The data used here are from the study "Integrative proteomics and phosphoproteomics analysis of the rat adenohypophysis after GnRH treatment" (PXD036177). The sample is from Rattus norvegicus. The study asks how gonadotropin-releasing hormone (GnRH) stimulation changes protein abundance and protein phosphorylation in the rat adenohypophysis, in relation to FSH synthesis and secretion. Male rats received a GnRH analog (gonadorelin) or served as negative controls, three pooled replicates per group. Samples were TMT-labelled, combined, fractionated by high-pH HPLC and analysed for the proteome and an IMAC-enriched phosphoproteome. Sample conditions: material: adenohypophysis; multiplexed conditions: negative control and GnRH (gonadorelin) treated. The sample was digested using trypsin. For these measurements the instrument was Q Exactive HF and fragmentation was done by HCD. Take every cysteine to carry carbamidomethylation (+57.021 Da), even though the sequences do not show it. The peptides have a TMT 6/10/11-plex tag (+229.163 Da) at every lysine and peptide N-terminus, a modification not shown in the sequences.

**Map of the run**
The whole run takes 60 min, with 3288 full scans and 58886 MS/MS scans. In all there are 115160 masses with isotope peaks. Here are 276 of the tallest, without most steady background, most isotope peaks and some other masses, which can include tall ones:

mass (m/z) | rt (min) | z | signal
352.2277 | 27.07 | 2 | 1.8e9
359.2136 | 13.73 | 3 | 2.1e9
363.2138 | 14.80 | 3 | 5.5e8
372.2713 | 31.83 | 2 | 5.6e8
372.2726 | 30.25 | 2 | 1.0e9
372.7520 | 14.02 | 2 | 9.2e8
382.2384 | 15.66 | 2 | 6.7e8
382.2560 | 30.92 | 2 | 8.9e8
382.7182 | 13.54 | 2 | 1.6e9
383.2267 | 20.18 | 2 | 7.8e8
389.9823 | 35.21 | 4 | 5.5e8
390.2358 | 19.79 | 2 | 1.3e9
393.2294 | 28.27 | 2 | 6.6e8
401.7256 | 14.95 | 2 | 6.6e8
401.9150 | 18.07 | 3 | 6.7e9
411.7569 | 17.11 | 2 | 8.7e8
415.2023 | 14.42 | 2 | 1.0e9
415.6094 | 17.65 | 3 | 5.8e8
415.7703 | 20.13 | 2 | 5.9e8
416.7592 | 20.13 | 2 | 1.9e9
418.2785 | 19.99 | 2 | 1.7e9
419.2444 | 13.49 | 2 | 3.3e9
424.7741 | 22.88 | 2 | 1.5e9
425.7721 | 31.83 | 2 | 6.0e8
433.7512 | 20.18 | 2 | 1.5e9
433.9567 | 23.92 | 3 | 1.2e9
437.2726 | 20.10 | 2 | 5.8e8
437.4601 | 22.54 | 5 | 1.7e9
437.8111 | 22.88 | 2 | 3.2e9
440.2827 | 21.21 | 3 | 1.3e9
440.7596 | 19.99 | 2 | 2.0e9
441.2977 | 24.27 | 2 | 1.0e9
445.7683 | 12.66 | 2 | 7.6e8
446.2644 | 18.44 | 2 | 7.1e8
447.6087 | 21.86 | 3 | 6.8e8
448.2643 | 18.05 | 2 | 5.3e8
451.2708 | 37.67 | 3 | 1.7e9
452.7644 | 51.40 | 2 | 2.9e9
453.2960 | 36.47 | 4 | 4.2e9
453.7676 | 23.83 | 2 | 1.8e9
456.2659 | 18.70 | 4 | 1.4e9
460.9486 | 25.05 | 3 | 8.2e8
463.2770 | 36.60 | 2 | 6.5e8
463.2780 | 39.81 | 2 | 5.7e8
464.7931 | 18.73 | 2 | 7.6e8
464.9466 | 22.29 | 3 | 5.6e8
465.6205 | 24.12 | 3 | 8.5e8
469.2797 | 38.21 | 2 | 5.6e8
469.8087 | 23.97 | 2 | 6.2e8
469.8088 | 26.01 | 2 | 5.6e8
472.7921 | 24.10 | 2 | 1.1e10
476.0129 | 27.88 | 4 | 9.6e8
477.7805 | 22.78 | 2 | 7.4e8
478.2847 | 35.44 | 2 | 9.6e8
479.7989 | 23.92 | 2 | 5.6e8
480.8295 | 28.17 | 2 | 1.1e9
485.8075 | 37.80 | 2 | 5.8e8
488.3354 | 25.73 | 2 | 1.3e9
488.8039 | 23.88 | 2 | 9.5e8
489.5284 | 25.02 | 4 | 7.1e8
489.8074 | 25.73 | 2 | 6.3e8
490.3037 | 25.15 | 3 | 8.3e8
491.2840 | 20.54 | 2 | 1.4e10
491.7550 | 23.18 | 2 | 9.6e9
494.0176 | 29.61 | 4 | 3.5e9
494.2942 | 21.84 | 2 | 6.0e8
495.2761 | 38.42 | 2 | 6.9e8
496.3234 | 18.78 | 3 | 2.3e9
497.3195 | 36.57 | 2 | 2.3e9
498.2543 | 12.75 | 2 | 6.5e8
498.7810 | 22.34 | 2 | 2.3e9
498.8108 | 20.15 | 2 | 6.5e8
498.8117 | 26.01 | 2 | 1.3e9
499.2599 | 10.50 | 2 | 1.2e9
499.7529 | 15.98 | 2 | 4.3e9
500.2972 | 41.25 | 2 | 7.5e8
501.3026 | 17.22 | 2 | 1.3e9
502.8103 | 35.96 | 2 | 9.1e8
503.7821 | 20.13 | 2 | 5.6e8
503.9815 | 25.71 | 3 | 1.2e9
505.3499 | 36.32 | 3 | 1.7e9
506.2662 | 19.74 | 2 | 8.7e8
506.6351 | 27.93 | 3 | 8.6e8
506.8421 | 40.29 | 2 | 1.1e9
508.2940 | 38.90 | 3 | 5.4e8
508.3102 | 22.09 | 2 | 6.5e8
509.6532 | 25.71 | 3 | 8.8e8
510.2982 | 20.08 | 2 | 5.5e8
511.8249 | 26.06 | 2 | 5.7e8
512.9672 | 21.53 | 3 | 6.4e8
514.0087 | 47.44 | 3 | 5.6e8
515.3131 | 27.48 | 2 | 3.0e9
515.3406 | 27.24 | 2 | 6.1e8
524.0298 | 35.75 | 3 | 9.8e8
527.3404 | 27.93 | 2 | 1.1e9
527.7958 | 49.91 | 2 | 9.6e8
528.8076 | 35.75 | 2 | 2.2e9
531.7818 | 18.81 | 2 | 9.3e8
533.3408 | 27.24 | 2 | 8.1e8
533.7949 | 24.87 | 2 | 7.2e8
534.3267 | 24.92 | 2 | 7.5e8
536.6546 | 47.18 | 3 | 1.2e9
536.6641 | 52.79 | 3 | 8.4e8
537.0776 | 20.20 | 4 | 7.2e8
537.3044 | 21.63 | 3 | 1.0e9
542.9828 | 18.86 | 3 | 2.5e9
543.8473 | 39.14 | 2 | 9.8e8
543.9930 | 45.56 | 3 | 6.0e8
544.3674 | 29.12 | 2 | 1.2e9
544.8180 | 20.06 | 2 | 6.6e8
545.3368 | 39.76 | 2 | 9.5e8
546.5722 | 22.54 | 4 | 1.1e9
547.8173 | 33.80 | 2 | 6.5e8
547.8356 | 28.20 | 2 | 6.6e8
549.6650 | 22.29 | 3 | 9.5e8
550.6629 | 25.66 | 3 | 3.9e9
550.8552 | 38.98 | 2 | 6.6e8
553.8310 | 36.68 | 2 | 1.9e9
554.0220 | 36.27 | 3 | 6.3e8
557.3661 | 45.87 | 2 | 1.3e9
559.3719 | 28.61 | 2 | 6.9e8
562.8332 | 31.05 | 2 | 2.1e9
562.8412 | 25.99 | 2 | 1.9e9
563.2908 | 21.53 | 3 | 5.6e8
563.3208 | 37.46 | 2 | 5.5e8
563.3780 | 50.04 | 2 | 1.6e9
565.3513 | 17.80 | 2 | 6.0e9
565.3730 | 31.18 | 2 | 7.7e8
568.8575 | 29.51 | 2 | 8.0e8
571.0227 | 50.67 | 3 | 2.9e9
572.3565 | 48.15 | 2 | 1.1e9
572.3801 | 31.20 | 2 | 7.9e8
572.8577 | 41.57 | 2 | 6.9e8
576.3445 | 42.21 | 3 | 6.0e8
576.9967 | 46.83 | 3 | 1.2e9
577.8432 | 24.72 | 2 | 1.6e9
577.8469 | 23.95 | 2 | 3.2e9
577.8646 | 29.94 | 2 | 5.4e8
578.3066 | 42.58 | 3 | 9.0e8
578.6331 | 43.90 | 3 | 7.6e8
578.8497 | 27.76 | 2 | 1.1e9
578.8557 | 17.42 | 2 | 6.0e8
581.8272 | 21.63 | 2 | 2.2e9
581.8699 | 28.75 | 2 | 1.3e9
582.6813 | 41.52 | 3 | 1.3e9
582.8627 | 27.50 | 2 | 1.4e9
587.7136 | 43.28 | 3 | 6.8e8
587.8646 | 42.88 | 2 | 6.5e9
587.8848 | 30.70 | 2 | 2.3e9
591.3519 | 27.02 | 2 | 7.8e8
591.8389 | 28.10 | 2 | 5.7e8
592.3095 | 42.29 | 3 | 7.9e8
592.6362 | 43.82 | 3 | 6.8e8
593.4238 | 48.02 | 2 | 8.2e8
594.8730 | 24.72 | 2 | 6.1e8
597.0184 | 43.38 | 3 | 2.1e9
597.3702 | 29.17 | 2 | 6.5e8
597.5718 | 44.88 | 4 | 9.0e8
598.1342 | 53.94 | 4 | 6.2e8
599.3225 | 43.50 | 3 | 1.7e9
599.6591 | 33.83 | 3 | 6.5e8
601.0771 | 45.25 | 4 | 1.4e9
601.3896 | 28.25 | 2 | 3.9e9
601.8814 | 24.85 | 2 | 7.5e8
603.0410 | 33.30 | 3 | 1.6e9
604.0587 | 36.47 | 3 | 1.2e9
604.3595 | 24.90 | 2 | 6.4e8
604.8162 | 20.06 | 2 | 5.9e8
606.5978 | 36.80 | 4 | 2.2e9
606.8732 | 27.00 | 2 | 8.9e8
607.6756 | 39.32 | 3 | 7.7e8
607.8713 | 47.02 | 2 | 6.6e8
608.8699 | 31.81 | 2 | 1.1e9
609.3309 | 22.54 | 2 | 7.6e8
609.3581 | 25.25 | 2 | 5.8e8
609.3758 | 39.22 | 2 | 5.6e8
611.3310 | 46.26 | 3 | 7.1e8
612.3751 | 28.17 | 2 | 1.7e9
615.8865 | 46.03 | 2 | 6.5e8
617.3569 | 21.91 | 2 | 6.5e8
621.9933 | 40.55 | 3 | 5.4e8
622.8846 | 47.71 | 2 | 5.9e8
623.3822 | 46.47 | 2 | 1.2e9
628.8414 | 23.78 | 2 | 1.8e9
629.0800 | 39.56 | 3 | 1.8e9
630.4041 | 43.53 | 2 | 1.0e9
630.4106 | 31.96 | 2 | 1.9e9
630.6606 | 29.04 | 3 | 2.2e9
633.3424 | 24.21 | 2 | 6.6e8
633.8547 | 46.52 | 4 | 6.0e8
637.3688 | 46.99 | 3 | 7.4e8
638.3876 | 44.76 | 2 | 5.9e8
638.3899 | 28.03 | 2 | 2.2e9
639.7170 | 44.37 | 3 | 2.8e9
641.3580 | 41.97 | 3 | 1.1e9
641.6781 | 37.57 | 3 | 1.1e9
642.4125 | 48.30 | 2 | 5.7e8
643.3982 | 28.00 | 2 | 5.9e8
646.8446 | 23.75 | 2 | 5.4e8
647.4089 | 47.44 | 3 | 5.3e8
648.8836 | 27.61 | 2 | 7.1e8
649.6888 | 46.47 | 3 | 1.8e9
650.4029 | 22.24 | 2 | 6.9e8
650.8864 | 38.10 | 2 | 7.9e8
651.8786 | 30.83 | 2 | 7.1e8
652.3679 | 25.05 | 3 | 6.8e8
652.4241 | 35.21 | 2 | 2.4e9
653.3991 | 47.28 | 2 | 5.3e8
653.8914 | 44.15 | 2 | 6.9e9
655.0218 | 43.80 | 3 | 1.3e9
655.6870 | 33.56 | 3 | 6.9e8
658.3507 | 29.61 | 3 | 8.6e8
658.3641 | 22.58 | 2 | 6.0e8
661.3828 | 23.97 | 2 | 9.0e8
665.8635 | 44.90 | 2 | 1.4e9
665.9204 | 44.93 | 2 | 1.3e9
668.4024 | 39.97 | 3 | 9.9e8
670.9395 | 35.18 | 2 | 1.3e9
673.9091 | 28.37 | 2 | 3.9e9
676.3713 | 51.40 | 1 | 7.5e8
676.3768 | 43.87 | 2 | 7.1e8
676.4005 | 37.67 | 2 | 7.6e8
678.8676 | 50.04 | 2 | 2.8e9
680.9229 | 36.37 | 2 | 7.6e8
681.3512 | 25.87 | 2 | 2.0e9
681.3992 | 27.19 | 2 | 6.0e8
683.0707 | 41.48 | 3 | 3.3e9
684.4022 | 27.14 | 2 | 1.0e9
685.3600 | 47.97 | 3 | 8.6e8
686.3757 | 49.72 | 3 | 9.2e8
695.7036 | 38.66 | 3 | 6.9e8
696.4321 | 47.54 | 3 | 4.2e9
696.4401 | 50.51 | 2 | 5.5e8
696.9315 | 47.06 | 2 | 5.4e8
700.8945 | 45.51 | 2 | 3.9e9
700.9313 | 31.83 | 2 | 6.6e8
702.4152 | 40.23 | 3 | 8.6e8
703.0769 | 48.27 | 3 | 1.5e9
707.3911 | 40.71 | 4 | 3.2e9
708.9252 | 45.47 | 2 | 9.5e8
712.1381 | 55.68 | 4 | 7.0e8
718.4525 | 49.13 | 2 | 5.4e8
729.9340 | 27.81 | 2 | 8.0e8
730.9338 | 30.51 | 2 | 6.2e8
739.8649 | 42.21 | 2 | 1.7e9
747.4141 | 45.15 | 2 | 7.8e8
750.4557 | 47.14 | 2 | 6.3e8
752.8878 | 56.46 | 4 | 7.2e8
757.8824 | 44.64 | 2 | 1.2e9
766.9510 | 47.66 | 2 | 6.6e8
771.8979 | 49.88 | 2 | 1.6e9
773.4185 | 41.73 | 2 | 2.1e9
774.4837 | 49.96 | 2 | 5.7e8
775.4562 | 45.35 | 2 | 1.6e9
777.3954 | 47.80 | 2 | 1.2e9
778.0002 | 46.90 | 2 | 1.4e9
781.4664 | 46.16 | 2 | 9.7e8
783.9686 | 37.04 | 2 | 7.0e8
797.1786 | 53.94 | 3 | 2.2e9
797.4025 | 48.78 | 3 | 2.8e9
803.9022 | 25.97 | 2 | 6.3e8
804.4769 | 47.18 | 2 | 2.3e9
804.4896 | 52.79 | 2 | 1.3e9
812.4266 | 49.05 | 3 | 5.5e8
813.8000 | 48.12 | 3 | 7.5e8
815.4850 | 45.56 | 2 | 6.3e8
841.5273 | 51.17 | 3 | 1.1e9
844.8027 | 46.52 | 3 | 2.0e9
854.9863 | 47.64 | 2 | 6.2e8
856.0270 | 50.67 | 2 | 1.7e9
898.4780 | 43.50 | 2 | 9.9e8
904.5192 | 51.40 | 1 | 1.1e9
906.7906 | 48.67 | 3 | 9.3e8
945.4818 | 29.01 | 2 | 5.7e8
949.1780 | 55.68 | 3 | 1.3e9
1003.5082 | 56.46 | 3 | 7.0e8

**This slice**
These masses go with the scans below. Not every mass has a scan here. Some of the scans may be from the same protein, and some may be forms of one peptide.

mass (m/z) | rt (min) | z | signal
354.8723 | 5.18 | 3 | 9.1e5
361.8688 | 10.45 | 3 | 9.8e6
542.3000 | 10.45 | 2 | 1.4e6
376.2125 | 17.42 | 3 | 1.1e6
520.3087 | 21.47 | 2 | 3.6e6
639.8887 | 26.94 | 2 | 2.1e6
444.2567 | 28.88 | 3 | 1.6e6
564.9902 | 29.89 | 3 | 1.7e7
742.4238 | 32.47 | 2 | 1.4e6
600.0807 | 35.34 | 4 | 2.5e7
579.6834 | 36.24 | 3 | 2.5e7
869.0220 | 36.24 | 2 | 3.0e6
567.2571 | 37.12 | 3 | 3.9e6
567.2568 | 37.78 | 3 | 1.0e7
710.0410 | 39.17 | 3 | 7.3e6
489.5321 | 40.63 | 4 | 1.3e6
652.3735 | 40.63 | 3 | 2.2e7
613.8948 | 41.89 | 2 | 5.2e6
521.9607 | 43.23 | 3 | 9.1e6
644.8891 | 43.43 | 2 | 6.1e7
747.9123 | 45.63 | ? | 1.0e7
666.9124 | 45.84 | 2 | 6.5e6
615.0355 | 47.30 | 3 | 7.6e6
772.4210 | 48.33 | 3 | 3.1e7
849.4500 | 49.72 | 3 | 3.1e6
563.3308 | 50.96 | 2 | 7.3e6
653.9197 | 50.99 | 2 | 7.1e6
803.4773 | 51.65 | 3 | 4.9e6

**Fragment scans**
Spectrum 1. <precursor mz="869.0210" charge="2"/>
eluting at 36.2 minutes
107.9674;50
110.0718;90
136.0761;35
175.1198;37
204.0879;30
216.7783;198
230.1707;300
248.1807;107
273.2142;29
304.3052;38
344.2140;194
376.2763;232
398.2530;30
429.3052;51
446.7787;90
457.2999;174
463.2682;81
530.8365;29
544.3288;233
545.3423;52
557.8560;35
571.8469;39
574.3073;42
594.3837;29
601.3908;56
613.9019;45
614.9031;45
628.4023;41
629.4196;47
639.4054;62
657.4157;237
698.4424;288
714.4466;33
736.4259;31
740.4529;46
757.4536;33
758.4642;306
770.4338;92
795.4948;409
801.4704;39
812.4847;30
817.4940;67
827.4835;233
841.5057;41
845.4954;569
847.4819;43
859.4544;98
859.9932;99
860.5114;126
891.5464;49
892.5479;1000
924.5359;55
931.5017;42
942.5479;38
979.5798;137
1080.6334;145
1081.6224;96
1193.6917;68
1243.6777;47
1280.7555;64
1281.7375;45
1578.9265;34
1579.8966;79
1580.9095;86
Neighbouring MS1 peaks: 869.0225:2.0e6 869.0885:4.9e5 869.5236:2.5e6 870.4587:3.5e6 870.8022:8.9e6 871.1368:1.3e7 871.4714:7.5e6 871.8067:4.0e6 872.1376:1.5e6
Fragment ions:
376.2763	y1
601.3908	y4
698.4424	y5
795.4948	y6
398.2530	y6++
892.5479	y7
446.7787	y7++
979.5798	y8
1080.6334	y9
1280.7555	y11
344.2140	b1
457.2999	b2
544.3288	b3
657.4157	b4
758.4642	b5
845.4954	b6
942.5479	b7
639.4054	b4-H2O
740.4529	b5-H2O
827.4835	b6-H2O
924.5359	b7-H2O
429.3052	a2
629.4196	a4
860.5114	p-NH3++
230.1707	tag ion
Leading candidate: NLSITSPPPGPAK
Confidence in the match: 99%
Next best: none

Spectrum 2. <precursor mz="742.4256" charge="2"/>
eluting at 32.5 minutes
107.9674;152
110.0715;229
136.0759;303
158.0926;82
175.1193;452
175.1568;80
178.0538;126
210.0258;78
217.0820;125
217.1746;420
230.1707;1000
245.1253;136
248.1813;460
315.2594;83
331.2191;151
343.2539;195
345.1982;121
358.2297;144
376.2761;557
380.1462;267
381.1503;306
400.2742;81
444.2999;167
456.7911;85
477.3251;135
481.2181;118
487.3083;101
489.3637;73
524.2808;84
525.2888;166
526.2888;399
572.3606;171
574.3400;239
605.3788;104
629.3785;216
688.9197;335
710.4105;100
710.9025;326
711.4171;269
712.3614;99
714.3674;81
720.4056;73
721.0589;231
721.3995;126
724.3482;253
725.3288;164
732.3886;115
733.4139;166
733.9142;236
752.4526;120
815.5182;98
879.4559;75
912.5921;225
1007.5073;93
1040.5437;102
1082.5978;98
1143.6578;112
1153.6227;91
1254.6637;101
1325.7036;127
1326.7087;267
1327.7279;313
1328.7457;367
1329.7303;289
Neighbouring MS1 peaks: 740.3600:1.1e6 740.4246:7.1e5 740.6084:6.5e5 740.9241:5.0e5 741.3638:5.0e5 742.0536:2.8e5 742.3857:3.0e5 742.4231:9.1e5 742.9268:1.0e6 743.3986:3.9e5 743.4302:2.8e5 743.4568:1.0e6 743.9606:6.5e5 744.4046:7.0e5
Fragment ions:
376.2761	y1
477.3251	y2
605.3788	y3
752.4526	y4
1040.5437	y6
1153.6227	y7
331.2191	b1
444.2999	b2
572.3606	b3
732.3886	b4
879.4559	b5
1007.5073	b6
714.3674	b4-H2O
733.4139	p-H2O++
733.9142	p-NH3++
230.1707	tag ion
Leading candidate: TLQCFQTK
Confidence in the match: 99%
Next best: none

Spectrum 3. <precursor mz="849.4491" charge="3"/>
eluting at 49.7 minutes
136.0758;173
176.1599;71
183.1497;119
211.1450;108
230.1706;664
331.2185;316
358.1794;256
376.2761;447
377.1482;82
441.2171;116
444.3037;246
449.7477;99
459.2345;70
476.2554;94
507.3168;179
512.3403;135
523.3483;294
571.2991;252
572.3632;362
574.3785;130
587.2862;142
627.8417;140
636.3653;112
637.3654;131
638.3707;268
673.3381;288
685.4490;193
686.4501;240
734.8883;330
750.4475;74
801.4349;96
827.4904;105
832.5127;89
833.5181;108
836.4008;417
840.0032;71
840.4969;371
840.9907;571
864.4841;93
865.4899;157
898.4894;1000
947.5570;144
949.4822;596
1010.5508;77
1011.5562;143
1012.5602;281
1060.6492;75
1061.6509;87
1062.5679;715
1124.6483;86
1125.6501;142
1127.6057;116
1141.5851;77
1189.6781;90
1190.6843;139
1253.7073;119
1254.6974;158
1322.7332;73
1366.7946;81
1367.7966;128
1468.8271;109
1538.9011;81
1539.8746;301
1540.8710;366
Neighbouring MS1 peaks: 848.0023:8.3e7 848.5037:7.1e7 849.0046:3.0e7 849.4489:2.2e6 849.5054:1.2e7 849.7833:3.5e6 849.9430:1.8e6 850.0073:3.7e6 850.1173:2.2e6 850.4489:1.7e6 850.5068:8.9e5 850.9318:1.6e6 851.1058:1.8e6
Fragment ions:
376.2761	y1
523.3483	y2
638.3707	y3
801.4349	y4
898.4894	y5
449.7477	y5++
1127.6057	y7
673.3381	b4
836.4008	b5
949.4822	b6
1062.5679	b7
1254.6974	b9-H2O
358.1794	PIM[+15.9949] internal
377.1482	M[+15.9949]TQ internal
587.2862	PIM[+15.9949]TQ internal
136.0758	Imm-Y
230.1706	tag ion
Leading candidate: DNVDYILPIM[+15.9949]TQPYDFK
Confidence in the match: 99%
Next best: none

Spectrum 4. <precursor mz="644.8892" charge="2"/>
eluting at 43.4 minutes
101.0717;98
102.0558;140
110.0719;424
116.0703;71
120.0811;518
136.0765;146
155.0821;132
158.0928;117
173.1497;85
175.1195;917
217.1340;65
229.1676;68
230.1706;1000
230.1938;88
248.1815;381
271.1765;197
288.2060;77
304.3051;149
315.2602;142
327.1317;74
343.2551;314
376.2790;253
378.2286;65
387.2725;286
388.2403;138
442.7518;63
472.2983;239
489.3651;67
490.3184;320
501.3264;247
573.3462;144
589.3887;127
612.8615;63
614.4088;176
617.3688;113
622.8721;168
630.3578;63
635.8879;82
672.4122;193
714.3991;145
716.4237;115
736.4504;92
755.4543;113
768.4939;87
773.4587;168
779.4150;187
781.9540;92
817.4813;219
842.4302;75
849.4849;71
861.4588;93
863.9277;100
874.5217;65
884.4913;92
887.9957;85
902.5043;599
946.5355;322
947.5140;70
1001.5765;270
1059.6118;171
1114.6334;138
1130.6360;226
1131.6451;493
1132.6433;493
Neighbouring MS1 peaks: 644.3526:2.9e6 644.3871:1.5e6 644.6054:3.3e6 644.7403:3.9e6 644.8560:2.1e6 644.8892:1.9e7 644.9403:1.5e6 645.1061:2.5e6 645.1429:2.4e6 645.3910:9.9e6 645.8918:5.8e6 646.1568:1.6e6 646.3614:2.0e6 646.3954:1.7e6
Fragment ions:
175.1195	y1
288.2060	y2
387.2725	y3
617.3688	y5
716.4237	y6
817.4813	y7
946.5355	y8
343.2551	b1
472.2983	b2
573.3462	b3
672.4122	b4
773.4587	b5
902.5043	b6
1001.5765	b7
158.0928	y1-NH3
271.1765	y2-NH3
755.4543	b5-H2O
884.4913	b6-H2O
315.2602	a1
635.8879	p-H2O++
102.0558	Imm-E
230.1706	tag ion
Leading candidate: LETVTEVIR
Confidence in the match: 99%
Next best: none

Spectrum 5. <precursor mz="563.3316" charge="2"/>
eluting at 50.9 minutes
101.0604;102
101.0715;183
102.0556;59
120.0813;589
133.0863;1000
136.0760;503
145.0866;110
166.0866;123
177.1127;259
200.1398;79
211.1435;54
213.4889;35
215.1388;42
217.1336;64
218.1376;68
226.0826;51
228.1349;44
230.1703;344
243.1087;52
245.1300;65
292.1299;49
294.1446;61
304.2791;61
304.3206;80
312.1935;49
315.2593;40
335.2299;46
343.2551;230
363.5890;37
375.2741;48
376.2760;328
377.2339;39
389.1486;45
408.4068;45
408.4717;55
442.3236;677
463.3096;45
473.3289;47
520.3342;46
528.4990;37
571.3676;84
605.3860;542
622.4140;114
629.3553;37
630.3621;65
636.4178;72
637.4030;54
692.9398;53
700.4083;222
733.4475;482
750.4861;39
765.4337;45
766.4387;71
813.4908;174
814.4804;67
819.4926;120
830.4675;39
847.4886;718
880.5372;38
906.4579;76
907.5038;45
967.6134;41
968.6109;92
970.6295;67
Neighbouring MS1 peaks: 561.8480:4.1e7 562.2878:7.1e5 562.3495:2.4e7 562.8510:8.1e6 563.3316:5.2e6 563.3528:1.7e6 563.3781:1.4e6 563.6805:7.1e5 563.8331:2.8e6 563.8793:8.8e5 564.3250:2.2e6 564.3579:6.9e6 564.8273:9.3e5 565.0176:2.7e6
Fragment ions: none
Leading candidate: unassigned

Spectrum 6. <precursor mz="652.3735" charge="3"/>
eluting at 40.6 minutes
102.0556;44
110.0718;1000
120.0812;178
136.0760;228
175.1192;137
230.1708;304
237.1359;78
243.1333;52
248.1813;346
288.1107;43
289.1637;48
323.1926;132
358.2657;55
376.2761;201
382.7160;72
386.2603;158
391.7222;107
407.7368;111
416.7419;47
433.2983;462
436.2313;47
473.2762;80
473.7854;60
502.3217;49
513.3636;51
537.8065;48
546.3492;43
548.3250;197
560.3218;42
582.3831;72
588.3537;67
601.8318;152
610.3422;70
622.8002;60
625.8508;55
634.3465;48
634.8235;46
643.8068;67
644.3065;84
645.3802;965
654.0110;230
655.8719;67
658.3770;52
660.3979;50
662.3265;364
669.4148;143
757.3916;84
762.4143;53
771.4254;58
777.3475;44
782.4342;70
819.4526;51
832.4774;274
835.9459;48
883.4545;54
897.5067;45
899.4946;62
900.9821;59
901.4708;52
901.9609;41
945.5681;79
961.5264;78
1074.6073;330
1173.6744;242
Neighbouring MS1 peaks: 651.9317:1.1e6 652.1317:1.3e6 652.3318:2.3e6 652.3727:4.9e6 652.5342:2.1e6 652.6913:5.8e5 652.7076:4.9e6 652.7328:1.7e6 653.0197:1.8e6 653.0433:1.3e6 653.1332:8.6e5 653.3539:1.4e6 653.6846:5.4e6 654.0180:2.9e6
Fragment ions:
376.2761	y1
433.2983	y2
548.3250	y3
645.3802	y4
323.1926	y4++
782.4342	y5
391.7222	y5++
386.2603	b2
582.3831	b4
669.4148	b5
832.4774	b6
945.5681	b7
1074.6073	b8
1173.6744	b9
655.8719	b10++
358.2657	a2
237.1359	VH internal
243.1333	LE internal
102.0556	Imm-E
110.0718	Imm-H
136.0760	Imm-Y
230.1708	tag ion
Leading candidate: GVPVSYLEVHPN[+0.9840]GK
Confidence in the match: 99%
Next best: none

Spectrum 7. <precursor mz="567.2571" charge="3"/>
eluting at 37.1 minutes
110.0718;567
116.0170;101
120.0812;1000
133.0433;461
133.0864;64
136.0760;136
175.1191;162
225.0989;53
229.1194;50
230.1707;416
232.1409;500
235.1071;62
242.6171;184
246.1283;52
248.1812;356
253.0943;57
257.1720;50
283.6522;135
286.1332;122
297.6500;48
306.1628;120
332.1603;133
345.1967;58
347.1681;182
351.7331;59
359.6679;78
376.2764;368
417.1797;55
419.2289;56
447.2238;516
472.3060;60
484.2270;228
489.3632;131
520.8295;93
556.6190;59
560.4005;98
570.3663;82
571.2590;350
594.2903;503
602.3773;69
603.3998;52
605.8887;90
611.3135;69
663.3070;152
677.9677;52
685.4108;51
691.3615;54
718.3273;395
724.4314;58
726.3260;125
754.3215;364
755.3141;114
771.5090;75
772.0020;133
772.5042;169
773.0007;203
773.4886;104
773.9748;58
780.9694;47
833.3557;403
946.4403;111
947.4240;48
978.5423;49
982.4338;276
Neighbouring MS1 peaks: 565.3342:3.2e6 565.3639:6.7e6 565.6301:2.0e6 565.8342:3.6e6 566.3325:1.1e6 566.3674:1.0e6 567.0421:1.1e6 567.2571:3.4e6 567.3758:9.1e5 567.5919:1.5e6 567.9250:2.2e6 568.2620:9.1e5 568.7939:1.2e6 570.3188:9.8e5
Fragment ions:
175.1191	y1
232.1409	y2
347.1681	y3
484.2270	y4
242.6171	y4++
571.2590	y5
286.1332	y5++
718.3273	y6
359.6679	y6++
833.3557	y7
417.1797	y7++
946.4403	y8
447.2238	b2
594.2903	b3
754.3215	b4
982.4338	b6
419.2289	a2
726.3260	a4
225.0989	SH internal
229.1194	LD internal
235.1071	FS internal
253.0943	HN[+0.9840] internal
110.0718	Imm-H
120.0812	Imm-F
133.0433	Imm-C(cam)
230.1707	tag ion
Leading candidate: GCFCLDFSHN[+0.9840]GR
Confidence in the match: 99%
Next best: none

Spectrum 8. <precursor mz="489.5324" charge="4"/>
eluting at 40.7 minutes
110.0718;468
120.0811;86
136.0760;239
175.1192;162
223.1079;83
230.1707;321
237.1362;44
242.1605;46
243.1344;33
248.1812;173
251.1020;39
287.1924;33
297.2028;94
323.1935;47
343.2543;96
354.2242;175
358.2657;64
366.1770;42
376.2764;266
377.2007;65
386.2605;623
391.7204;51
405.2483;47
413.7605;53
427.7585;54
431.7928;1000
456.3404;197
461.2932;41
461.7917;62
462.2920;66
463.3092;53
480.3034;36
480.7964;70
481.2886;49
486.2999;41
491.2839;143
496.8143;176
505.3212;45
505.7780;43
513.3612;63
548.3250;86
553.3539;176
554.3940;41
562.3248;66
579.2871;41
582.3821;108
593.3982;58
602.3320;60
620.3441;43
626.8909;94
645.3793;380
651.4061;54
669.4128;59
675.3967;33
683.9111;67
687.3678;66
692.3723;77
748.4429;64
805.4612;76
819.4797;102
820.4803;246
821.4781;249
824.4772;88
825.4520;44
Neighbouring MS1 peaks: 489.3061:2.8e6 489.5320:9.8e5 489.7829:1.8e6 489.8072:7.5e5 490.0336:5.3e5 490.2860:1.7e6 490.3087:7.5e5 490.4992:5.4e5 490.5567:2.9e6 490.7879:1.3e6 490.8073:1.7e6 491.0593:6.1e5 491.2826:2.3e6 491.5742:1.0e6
Same neutral mass as scan 6, in a different charge state and at about the same time. Recurring here: scan 6's b2, b4, b5, y1, y3, y4, y4++ and y5++.
Fragment ions:
376.2764	y1
548.3250	y3
645.3793	y4
323.1935	y4++
391.7204	y5++
505.7780	y7++
562.3248	y8++
687.3678	y10++
287.1924	b1
386.2605	b2
582.3821	b4
669.4128	b5
651.4061	b5-H2O
358.2657	a2
366.1770	EVH internal
110.0718	Imm-H
136.0760	Imm-Y
230.1707	tag ion
Leading candidate: GVPVSYLEVHPN[+0.9840]GK
Confidence in the match: 95%
Next best: none

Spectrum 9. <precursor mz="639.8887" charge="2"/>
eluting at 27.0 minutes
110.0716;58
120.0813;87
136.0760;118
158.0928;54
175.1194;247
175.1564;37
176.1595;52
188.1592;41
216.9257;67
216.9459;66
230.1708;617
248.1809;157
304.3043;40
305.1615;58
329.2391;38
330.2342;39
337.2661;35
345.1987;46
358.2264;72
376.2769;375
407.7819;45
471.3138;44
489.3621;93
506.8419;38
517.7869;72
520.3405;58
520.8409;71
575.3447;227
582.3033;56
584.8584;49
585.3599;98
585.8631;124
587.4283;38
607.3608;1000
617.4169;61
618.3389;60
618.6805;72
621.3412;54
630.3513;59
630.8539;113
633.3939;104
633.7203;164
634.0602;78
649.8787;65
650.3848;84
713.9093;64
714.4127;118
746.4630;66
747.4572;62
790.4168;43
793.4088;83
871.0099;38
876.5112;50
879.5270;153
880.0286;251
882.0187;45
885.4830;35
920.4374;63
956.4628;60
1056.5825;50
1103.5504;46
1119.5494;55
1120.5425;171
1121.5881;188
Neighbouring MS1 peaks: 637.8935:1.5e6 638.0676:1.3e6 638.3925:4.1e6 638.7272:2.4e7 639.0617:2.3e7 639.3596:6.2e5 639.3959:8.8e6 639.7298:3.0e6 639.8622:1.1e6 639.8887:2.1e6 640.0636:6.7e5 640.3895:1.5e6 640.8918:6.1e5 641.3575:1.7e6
Fragment ions: none
Leading candidate: unassigned

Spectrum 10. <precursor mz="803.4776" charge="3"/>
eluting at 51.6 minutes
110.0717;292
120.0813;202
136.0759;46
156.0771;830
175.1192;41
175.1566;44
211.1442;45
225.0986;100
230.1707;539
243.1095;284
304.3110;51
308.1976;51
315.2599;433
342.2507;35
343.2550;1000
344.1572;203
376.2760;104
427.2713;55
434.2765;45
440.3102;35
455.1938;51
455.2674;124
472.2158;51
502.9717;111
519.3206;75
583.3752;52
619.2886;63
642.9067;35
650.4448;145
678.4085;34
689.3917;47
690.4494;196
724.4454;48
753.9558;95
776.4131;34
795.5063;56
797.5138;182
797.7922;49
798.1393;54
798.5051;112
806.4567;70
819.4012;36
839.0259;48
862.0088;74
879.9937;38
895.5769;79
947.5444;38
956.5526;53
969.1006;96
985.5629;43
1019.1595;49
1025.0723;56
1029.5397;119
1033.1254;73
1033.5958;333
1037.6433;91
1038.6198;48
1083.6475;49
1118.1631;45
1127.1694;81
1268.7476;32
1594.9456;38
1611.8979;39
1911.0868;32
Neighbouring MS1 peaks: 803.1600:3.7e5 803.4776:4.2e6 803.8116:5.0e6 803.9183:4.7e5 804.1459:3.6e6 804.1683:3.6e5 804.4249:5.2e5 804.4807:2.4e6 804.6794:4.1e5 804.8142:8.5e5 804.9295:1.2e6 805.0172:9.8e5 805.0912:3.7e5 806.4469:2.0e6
Fragment ions:
156.0771	y1
243.1095	y2
344.1572	y3
472.2158	y4
619.2886	y5
819.4012	y7
1029.5397	y9
1611.8979	y12
806.4567	y12++
879.9937	y13++
1033.5958	y16++
689.3917	y16+++
343.2550	b1
440.3102	b2
650.4448	b4
797.5138	b5
690.4494	b8++
795.5063	b10++
839.0259	b11++
895.5769	b12++
969.1006	b13++
1033.1254	b14++
1083.6475	b15++
1127.1694	b16++
225.0986	y2-H2O
455.1938	y4-NH3
1025.0723	y16-NH3++
1118.1631	b16-H2O++
315.2599	a1
797.7922	p-NH3+++
211.1442	PL internal
308.1976	PPL internal
455.2674	PPLF internal
583.3752	PQK internal
110.0717	Imm-H
120.0813	Imm-F
230.1707	tag ion
Leading candidate: IPPLFPQKPLSLFQTSH
Confidence in the match: 99%
Next best: none

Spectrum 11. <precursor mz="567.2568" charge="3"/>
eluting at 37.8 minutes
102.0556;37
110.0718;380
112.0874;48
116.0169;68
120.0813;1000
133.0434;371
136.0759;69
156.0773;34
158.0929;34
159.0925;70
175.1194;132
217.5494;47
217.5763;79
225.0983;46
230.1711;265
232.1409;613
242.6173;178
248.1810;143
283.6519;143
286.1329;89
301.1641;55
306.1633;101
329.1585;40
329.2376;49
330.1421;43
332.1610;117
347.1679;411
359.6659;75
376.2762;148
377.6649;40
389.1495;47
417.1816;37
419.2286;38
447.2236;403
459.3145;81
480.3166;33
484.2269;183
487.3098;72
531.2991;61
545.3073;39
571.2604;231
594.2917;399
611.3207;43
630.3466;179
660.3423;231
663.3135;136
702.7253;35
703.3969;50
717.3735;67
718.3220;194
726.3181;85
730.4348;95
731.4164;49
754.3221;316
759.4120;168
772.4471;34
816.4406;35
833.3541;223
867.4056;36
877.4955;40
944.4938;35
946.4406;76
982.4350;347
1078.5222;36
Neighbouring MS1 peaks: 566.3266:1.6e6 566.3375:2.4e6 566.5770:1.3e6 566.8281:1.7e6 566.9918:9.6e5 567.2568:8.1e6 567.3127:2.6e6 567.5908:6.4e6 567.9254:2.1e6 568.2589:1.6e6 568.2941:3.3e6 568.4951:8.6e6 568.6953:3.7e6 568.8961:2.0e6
The same precursor as scan 7. Recurring here: scan 7's y4++, y5, y5++, y6, y6++, y7, y7++ and y8.
Fragment ions:
175.1194	y1
232.1409	y2
347.1679	y3
484.2269	y4
242.6173	y4++
571.2604	y5
286.1329	y5++
718.3220	y6
359.6659	y6++
833.3541	y7
417.1816	y7++
946.4406	y8
447.2236	b2
594.2917	b3
754.3221	b4
867.4056	b5
982.4350	b6
158.0929	y1-NH3
329.1585	y3-H2O
330.1421	y3-NH3
419.2286	a2
225.0983	SH internal
389.1495	CLD internal
110.0718	Imm-H
112.0874	Imm-R-NH3
120.0813	Imm-F
133.0434	Imm-C(cam)
230.1711	tag ion
Leading candidate: GCFCLDFSHN[+0.9840]GR
Confidence in the match: 99%
Next best: none

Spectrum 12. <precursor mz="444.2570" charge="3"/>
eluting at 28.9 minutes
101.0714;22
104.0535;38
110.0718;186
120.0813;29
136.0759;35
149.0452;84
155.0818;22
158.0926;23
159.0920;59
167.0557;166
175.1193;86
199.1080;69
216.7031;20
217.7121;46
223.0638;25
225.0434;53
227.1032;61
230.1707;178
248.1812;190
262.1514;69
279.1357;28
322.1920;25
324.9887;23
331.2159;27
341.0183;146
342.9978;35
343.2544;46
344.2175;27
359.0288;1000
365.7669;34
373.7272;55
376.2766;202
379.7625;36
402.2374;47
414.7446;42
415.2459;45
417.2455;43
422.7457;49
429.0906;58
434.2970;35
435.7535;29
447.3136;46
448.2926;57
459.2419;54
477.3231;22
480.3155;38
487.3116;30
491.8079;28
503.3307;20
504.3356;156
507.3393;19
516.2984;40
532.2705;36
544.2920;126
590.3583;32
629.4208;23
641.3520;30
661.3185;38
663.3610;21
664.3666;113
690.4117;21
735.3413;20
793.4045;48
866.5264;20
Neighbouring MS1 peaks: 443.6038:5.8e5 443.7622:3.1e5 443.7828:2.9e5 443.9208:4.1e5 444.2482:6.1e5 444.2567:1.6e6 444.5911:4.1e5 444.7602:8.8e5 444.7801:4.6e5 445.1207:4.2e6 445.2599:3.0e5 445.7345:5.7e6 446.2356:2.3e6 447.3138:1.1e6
Fragment ions:
376.2766	y1
447.3136	y2
504.3356	y3
690.4117	y4
415.2459	b3
544.2920	b4
641.3520	b5
487.3116	y3-NH3
516.2984	a4
159.0920	Imm-W
230.1707	tag ion
Leading candidate: AGGEPWGAK
Confidence in the match: 99%
Next best: none

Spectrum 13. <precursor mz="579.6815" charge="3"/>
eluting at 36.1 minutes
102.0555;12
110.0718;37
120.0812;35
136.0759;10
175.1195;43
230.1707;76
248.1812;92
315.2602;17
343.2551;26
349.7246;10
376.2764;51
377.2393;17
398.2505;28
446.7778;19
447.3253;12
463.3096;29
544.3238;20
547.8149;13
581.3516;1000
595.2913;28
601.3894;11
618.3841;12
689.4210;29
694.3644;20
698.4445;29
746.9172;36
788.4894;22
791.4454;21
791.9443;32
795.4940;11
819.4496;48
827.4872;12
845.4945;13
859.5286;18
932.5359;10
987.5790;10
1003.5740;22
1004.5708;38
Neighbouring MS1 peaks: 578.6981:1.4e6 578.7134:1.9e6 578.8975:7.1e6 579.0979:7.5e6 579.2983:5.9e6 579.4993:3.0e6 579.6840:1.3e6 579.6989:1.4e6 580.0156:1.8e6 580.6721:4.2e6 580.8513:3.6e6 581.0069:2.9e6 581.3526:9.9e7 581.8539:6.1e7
The same neutral mass as scan 1, in a different charge state and at about the same time. Recurring here: that scan's b6, y1, y4, y5, y6, y6++ and y7++.
Fragment ions:
376.2764	y1
601.3894	y4
698.4445	y5
349.7246	y5++
795.4940	y6
398.2505	y6++
446.7778	y7++
845.4945	b6
827.4872	b6-H2O
230.1707	tag ion
Leading candidate: NLSITSPPPGPAK
Confidence in the match: 90%
Next best: none

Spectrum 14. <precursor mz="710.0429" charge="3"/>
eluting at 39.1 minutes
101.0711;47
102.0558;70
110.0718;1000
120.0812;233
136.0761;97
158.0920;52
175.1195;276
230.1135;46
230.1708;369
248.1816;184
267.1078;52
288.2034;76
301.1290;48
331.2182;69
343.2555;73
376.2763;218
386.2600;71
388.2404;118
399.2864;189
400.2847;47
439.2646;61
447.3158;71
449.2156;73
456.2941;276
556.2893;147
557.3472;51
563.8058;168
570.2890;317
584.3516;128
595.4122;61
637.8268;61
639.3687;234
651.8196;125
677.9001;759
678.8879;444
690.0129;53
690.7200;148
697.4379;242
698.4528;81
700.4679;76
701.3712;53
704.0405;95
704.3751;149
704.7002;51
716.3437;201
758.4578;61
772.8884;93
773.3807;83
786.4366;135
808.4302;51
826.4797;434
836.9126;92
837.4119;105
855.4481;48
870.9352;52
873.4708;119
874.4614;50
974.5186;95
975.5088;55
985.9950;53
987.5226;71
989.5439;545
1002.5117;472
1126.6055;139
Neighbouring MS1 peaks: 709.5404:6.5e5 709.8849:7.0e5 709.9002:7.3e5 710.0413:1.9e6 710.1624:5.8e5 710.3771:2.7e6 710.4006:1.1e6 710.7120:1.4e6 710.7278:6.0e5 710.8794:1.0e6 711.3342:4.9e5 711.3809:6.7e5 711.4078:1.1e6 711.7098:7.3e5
Fragment ions:
175.1195	y1
456.2941	y4
584.3516	y5
697.4379	y6
826.4797	y7
989.5439	y8
1126.6055	y9
563.8058	y9++
870.9352	y15++
331.2182	b1
388.2404	b2
639.3687	b5
786.4366	b6
873.4708	b7
1002.5117	b8
570.2890	b9++
651.8196	b10++
716.3437	b11++
772.8884	b12++
836.9126	b13++
158.0920	y1-NH3
439.2646	y4-NH3
974.5186	a8
704.0405	p-H2O+++
267.1078	EH internal
301.1290	HY internal
101.0711	Imm-Q
102.0558	Imm-E
110.0718	Imm-H
120.0812	Imm-F
136.0761	Imm-Y
230.1708	tag ion
704.3751	p-H2O+++ iso1
837.4119	b13++ iso1
Leading candidate: TGPPGFSEHYELQPLAR
Confidence in the match: 99%
Next best: none

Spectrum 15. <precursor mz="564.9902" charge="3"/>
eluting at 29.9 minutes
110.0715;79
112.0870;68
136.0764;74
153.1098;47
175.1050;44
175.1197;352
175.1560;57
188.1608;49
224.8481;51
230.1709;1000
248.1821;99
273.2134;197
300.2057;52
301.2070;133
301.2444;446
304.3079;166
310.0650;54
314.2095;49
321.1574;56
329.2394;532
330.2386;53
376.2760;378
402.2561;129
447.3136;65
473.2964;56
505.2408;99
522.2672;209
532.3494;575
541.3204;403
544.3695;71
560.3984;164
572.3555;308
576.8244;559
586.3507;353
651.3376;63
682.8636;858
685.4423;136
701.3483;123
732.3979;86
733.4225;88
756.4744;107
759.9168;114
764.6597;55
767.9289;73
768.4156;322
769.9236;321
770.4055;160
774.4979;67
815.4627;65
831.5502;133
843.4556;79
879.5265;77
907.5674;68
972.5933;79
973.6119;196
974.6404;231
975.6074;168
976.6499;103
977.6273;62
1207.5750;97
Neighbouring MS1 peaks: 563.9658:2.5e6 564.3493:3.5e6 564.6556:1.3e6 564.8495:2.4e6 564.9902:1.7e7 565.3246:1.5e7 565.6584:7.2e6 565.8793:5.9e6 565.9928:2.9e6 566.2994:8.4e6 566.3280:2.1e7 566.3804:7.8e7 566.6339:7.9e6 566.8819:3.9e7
Fragment ions:
175.1197	y1
522.2672	y4
879.5265	y5
576.8244	y7++
682.8636	y9++
329.2394	b1
541.3204	b3
701.3483	b4
586.3507	b6++
759.9168	b9++
321.1574	y2-NH3
505.2408	y4-NH3
301.2444	a1
843.4556	PDCIK internal
112.0870	Imm-R-NH3
136.0764	Imm-Y
230.1709	tag ion
Leading candidate: VPDCIKPSYR
Confidence in the match: 99%
Next best: none

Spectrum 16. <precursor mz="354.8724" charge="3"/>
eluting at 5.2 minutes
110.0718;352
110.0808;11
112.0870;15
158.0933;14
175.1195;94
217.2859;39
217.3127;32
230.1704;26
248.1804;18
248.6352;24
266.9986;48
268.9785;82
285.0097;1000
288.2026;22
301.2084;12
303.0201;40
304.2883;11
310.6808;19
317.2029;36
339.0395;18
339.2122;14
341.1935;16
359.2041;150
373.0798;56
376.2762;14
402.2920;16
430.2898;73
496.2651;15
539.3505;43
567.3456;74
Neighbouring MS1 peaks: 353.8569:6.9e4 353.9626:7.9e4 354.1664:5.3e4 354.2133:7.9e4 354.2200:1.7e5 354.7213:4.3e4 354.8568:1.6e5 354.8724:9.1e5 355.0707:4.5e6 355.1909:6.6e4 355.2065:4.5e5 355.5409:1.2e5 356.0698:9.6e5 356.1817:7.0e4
Fragment ions:
175.1195	y1
359.2041	y3
496.2651	y4
248.6352	y4++
317.2029	b1
430.2898	b2
567.3456	b3
158.0933	y1-NH3
341.1935	y3-H2O
402.2920	a2
539.3505	a3
110.0718	Imm-H
112.0870	Imm-R-NH3
230.1704	tag ion
Leading candidate: SLHHPSR
Confidence in the match: 98%
Next best: none

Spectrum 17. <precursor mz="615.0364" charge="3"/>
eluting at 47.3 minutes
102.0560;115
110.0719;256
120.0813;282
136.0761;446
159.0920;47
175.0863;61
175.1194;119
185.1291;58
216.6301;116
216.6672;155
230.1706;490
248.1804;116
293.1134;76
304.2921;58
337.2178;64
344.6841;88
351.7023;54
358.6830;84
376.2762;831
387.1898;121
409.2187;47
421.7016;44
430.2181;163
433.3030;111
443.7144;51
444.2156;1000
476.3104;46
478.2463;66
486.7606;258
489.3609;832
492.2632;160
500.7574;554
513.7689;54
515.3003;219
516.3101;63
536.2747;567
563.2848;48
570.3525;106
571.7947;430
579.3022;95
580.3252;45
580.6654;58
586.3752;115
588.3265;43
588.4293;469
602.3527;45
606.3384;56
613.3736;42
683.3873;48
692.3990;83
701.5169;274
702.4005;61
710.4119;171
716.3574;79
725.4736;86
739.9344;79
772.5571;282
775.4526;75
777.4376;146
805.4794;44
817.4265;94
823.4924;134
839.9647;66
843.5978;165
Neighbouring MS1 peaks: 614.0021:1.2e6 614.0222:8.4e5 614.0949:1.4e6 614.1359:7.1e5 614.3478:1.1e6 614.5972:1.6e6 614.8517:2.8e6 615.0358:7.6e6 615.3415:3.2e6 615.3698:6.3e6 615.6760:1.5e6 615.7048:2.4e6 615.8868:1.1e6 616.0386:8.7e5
Fragment ions:
376.2762	y1
489.3609	y2
588.4293	y3
701.5169	y4
772.5571	y5
492.2632	b2
579.3022	b3
716.3574	b4
358.6830	b4++
387.1898	b5++
444.2156	b6++
500.7574	b7++
536.2747	b8++
571.7947	b9++
563.2848	b9-NH3++
185.1291	LA internal
110.0719	Imm-H
120.0813	Imm-F
230.1706	tag ion
Leading candidate: FDSHGNLAALVLK
Confidence in the match: 99%
Next best: none

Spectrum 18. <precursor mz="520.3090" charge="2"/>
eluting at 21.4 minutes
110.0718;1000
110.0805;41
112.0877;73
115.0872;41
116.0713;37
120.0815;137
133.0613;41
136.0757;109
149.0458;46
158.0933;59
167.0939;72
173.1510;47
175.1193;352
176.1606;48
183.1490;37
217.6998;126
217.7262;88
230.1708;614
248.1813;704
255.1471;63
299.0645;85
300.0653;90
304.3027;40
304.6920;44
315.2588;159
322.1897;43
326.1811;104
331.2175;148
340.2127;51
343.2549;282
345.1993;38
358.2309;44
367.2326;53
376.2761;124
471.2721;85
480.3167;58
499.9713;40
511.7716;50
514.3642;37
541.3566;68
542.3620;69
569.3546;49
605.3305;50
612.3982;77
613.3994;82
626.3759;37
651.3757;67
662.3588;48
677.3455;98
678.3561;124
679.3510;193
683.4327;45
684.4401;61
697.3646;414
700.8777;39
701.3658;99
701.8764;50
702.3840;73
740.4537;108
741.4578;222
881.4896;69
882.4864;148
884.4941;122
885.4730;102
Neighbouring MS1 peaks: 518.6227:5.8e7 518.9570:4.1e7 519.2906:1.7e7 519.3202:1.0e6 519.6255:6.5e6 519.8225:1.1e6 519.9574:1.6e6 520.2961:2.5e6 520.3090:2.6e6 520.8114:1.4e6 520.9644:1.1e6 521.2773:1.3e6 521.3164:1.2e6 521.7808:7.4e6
Fragment ions:
175.1193	y1
471.2721	y5
697.3646	y7
343.2549	b1
569.3546	b3
626.3759	b4
158.0933	y1-NH3
326.1811	y3-NH3
679.3510	y7-H2O
315.2588	a1
541.3566	a3
112.0877	Imm-R-NH3
230.1708	tag ion
Leading candidate: LPEGAPAR
Confidence in the match: 90%
Next best: none

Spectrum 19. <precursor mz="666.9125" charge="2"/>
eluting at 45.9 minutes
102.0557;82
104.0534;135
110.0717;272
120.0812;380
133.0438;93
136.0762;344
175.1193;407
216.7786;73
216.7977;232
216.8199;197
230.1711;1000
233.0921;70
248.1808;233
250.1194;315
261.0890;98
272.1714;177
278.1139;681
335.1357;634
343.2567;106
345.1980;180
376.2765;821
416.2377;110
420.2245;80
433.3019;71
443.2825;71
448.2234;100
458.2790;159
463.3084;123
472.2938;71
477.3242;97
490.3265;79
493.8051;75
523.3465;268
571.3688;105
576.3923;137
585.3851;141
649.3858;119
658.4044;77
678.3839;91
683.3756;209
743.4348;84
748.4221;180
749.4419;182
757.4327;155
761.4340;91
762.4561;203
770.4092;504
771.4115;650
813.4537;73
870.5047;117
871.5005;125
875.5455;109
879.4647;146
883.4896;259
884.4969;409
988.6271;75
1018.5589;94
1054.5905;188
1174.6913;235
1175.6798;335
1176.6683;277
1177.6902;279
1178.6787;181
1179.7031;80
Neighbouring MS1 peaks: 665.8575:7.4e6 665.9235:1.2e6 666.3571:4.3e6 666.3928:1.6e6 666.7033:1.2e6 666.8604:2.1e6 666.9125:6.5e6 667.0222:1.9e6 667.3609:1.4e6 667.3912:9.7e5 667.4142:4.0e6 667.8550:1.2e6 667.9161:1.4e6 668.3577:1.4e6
Fragment ions:
376.2765	y1
463.3084	y2
576.3923	y3
762.4561	y5
875.5455	y6
988.6271	y7
345.1980	b1
458.2790	b2
571.3688	b3
757.4327	b5
658.4044	p-NH3++
102.0557	Imm-E
230.1711	tag ion
Leading candidate: DLLGELSK
Confidence in the match: 99%
Next best: none

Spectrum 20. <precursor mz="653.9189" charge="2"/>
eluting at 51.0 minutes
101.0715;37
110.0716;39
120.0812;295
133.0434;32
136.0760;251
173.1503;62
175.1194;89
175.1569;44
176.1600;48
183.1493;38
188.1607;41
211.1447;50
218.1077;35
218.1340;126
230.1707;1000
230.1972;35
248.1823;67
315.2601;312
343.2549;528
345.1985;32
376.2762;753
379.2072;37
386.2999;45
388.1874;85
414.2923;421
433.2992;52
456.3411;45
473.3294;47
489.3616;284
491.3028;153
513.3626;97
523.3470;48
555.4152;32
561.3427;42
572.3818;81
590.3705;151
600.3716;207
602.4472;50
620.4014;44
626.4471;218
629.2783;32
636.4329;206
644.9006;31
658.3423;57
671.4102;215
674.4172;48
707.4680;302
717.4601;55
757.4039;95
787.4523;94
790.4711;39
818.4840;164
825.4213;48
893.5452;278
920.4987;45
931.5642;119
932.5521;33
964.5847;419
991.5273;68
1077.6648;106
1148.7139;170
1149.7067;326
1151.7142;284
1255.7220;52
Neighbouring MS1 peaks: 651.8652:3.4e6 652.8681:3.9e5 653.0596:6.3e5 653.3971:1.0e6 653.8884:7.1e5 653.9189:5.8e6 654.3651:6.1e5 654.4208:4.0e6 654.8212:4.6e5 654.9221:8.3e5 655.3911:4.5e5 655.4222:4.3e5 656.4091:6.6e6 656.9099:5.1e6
Fragment ions:
376.2762	y1
489.3616	y2
636.4329	y3
707.4680	y4
893.5452	y5
964.5847	y6
343.2549	b1
414.2923	b2
600.3716	b3
671.4102	b4
818.4840	b5
931.5642	b6
315.2601	a1
386.2999	a2
572.3818	a3
120.0812	Imm-F
230.1707	tag ion
Leading candidate: IAWAFLK
Confidence in the match: 99%
Next best: none

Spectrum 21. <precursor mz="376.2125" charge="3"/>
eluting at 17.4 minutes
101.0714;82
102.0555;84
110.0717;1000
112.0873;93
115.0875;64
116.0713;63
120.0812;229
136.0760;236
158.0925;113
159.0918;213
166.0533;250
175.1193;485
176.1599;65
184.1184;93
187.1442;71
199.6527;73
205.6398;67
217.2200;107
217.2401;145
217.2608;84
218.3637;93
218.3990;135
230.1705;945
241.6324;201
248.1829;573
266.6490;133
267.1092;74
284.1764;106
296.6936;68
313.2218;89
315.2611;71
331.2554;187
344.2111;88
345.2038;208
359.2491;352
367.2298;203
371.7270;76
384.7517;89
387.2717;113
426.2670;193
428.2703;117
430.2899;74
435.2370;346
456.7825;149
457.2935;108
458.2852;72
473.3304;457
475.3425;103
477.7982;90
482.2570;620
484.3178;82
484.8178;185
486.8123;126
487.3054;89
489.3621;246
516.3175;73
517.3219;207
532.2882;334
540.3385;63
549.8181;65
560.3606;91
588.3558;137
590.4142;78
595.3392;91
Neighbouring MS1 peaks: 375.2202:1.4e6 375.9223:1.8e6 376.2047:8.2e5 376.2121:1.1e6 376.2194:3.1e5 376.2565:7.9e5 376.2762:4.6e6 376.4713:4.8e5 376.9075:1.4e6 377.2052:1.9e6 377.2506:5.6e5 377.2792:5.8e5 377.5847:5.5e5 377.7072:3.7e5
Fragment ions:
175.1193	y1
435.2370	y3
532.2882	y4
266.6490	y4++
367.2298	b1
184.1184	b1++
482.2570	b2
241.6324	b2++
595.3392	b3
158.0925	y1-NH3
110.0717	Imm-H
112.0873	Imm-R-NH3
136.0760	Imm-Y
230.1705	tag ion
Leading candidate: HDLPPYR
Confidence in the match: 90%
Next best: none

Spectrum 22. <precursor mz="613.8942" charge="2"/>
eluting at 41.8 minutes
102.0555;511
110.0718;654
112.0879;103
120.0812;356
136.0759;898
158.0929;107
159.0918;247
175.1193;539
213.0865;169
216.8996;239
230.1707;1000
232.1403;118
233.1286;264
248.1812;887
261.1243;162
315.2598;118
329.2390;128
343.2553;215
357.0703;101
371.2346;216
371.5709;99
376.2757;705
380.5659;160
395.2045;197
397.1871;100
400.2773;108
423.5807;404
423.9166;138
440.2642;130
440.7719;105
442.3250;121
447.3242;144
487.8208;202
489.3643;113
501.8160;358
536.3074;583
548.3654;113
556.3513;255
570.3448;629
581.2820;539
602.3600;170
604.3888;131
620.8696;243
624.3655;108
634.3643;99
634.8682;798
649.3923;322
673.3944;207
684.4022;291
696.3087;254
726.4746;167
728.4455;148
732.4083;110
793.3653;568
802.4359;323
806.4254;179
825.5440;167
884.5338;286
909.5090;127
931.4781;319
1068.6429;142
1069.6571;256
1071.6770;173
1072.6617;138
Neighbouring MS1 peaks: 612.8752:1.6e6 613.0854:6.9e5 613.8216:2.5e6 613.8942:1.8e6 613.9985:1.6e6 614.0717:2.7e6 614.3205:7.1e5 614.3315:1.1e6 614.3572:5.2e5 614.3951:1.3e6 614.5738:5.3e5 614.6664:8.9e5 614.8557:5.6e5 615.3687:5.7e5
Fragment ions:
175.1193	y1
728.4455	y7
884.5338	y9
343.2553	b1
400.2773	b2
726.4746	b6
825.5440	b7
158.0929	y1-NH3
315.2598	a1
112.0879	Imm-R-NH3
230.1707	tag ion
Leading candidate: IGVGVAVLNR
Confidence in the match: 90%
Next best: none

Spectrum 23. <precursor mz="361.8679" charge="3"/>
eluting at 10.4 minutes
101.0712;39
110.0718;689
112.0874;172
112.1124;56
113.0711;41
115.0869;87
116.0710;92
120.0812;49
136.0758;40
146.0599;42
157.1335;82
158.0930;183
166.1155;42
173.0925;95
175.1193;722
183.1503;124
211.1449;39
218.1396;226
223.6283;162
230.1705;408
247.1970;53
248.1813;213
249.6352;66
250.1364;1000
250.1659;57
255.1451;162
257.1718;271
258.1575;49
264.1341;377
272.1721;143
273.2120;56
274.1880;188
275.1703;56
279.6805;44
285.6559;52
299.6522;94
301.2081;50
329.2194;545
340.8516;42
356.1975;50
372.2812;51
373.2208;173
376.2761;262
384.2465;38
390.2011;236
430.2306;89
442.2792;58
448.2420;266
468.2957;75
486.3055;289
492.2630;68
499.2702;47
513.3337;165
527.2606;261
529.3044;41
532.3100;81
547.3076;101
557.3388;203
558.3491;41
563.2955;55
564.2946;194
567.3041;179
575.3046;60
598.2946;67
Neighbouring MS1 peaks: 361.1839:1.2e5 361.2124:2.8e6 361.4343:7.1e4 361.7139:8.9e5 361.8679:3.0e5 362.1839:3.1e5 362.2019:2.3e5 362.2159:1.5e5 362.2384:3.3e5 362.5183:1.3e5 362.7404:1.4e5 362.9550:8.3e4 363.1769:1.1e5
Fragment ions:
175.1193	y1
272.1721	y2
373.2208	y3
486.3055	y4
557.3388	y5
390.2011	b1
527.2606	b2
264.1341	b2++
598.2946	b3
299.6522	b3++
356.1975	b4++
158.0930	y1-NH3
255.1451	y2-NH3
468.2957	y4-H2O
499.2702	a2
110.0718	Imm-H
112.0874	Imm-R-NH3
230.1705	tag ion
Leading candidate: CHALTPR
Confidence in the match: 90%
Next best: none

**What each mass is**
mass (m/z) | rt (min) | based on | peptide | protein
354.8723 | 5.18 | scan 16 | SLHHPSR | Ccar2
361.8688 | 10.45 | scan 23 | CHALTPR | Keap1
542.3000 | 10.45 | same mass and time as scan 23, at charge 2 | CHALTPR | Keap1
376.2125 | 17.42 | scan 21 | HDLPPYR | Ccar2
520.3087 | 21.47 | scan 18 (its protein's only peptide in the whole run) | LPEGAPAR | Kbtbd11 (rests on one peptide)
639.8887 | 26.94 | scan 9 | unlabelled | -
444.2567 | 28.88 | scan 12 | AGGEPWGAK | Ccar2
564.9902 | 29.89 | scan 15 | VPDCIKPSYR | Ahi1
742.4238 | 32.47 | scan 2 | TLQCFQTK | Emsy
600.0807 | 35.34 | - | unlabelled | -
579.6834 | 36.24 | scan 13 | NLSITSPPPGPAK | Ahi1
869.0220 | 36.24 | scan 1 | NLSITSPPPGPAK | Ahi1
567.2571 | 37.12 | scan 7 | GCFCLDFSHN[+0.9840]GR | Ahi1
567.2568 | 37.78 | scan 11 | GCFCLDFSHN[+0.9840]GR | Ahi1
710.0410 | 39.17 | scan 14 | TGPPGFSEHYELQPLAR | Disp2
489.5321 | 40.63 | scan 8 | GVPVSYLEVHPN[+0.9840]GK | Ahi1
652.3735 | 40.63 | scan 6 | GVPVSYLEVHPN[+0.9840]GK | Ahi1
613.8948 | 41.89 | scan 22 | IGVGVAVLNR | Keap1
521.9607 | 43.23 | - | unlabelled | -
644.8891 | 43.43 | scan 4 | LETVTEVIR | Ahi1
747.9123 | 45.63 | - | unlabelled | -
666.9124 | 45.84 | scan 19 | DLLGELSK | Emsy
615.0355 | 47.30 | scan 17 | FDSHGNLAALVLK | Disp2
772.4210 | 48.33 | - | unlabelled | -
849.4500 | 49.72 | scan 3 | DNVDYILPIM[+15.9949]TQPYDFK | Ahi1
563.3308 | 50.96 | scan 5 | unlabelled | -
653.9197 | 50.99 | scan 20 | IAWAFLK | Ahi1
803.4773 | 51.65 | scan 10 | IPPLFPQKPLSLFQTSH | Ccar2

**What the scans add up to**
- Scans 1, 3, 4, 6, 7, 8, 11, 13, 15 and 20: 7 peptides of Jouberin (Ahi1, Q6DTM3). These scans cover residues 246-262, 325-331, 390-399, 462-473, 651-664, 835-843 and 852-864 of its 1047 residues.
- Scans 2 and 19: 2 peptides of EMSY transcriptional repressor, BRCA2 interacting (Emsy, A0A8I6ATJ6). These scans cover residues 47-54 and 990-997 of its 1337 residues.
- Scans 10, 12, 16 and 21: 4 peptides of Cell cycle and apoptosis regulator 2 (Ccar2, F1LM55). These scans cover residues 155-171, 207-215, 219-225 and 274-280 of its 922 residues.
- Scans 14 and 17: 2 peptides of Protein dispatched homolog 2 (Disp2, D3ZBZ6). These scans cover residues 849-861 and 1100-1116 of its 1346 residues.
- Scans 22 and 23: 2 peptides of Kelch-like ECH-associated protein 1 (Keap1, P57790). These scans cover residues 273-279 and 461-470 of its 624 residues.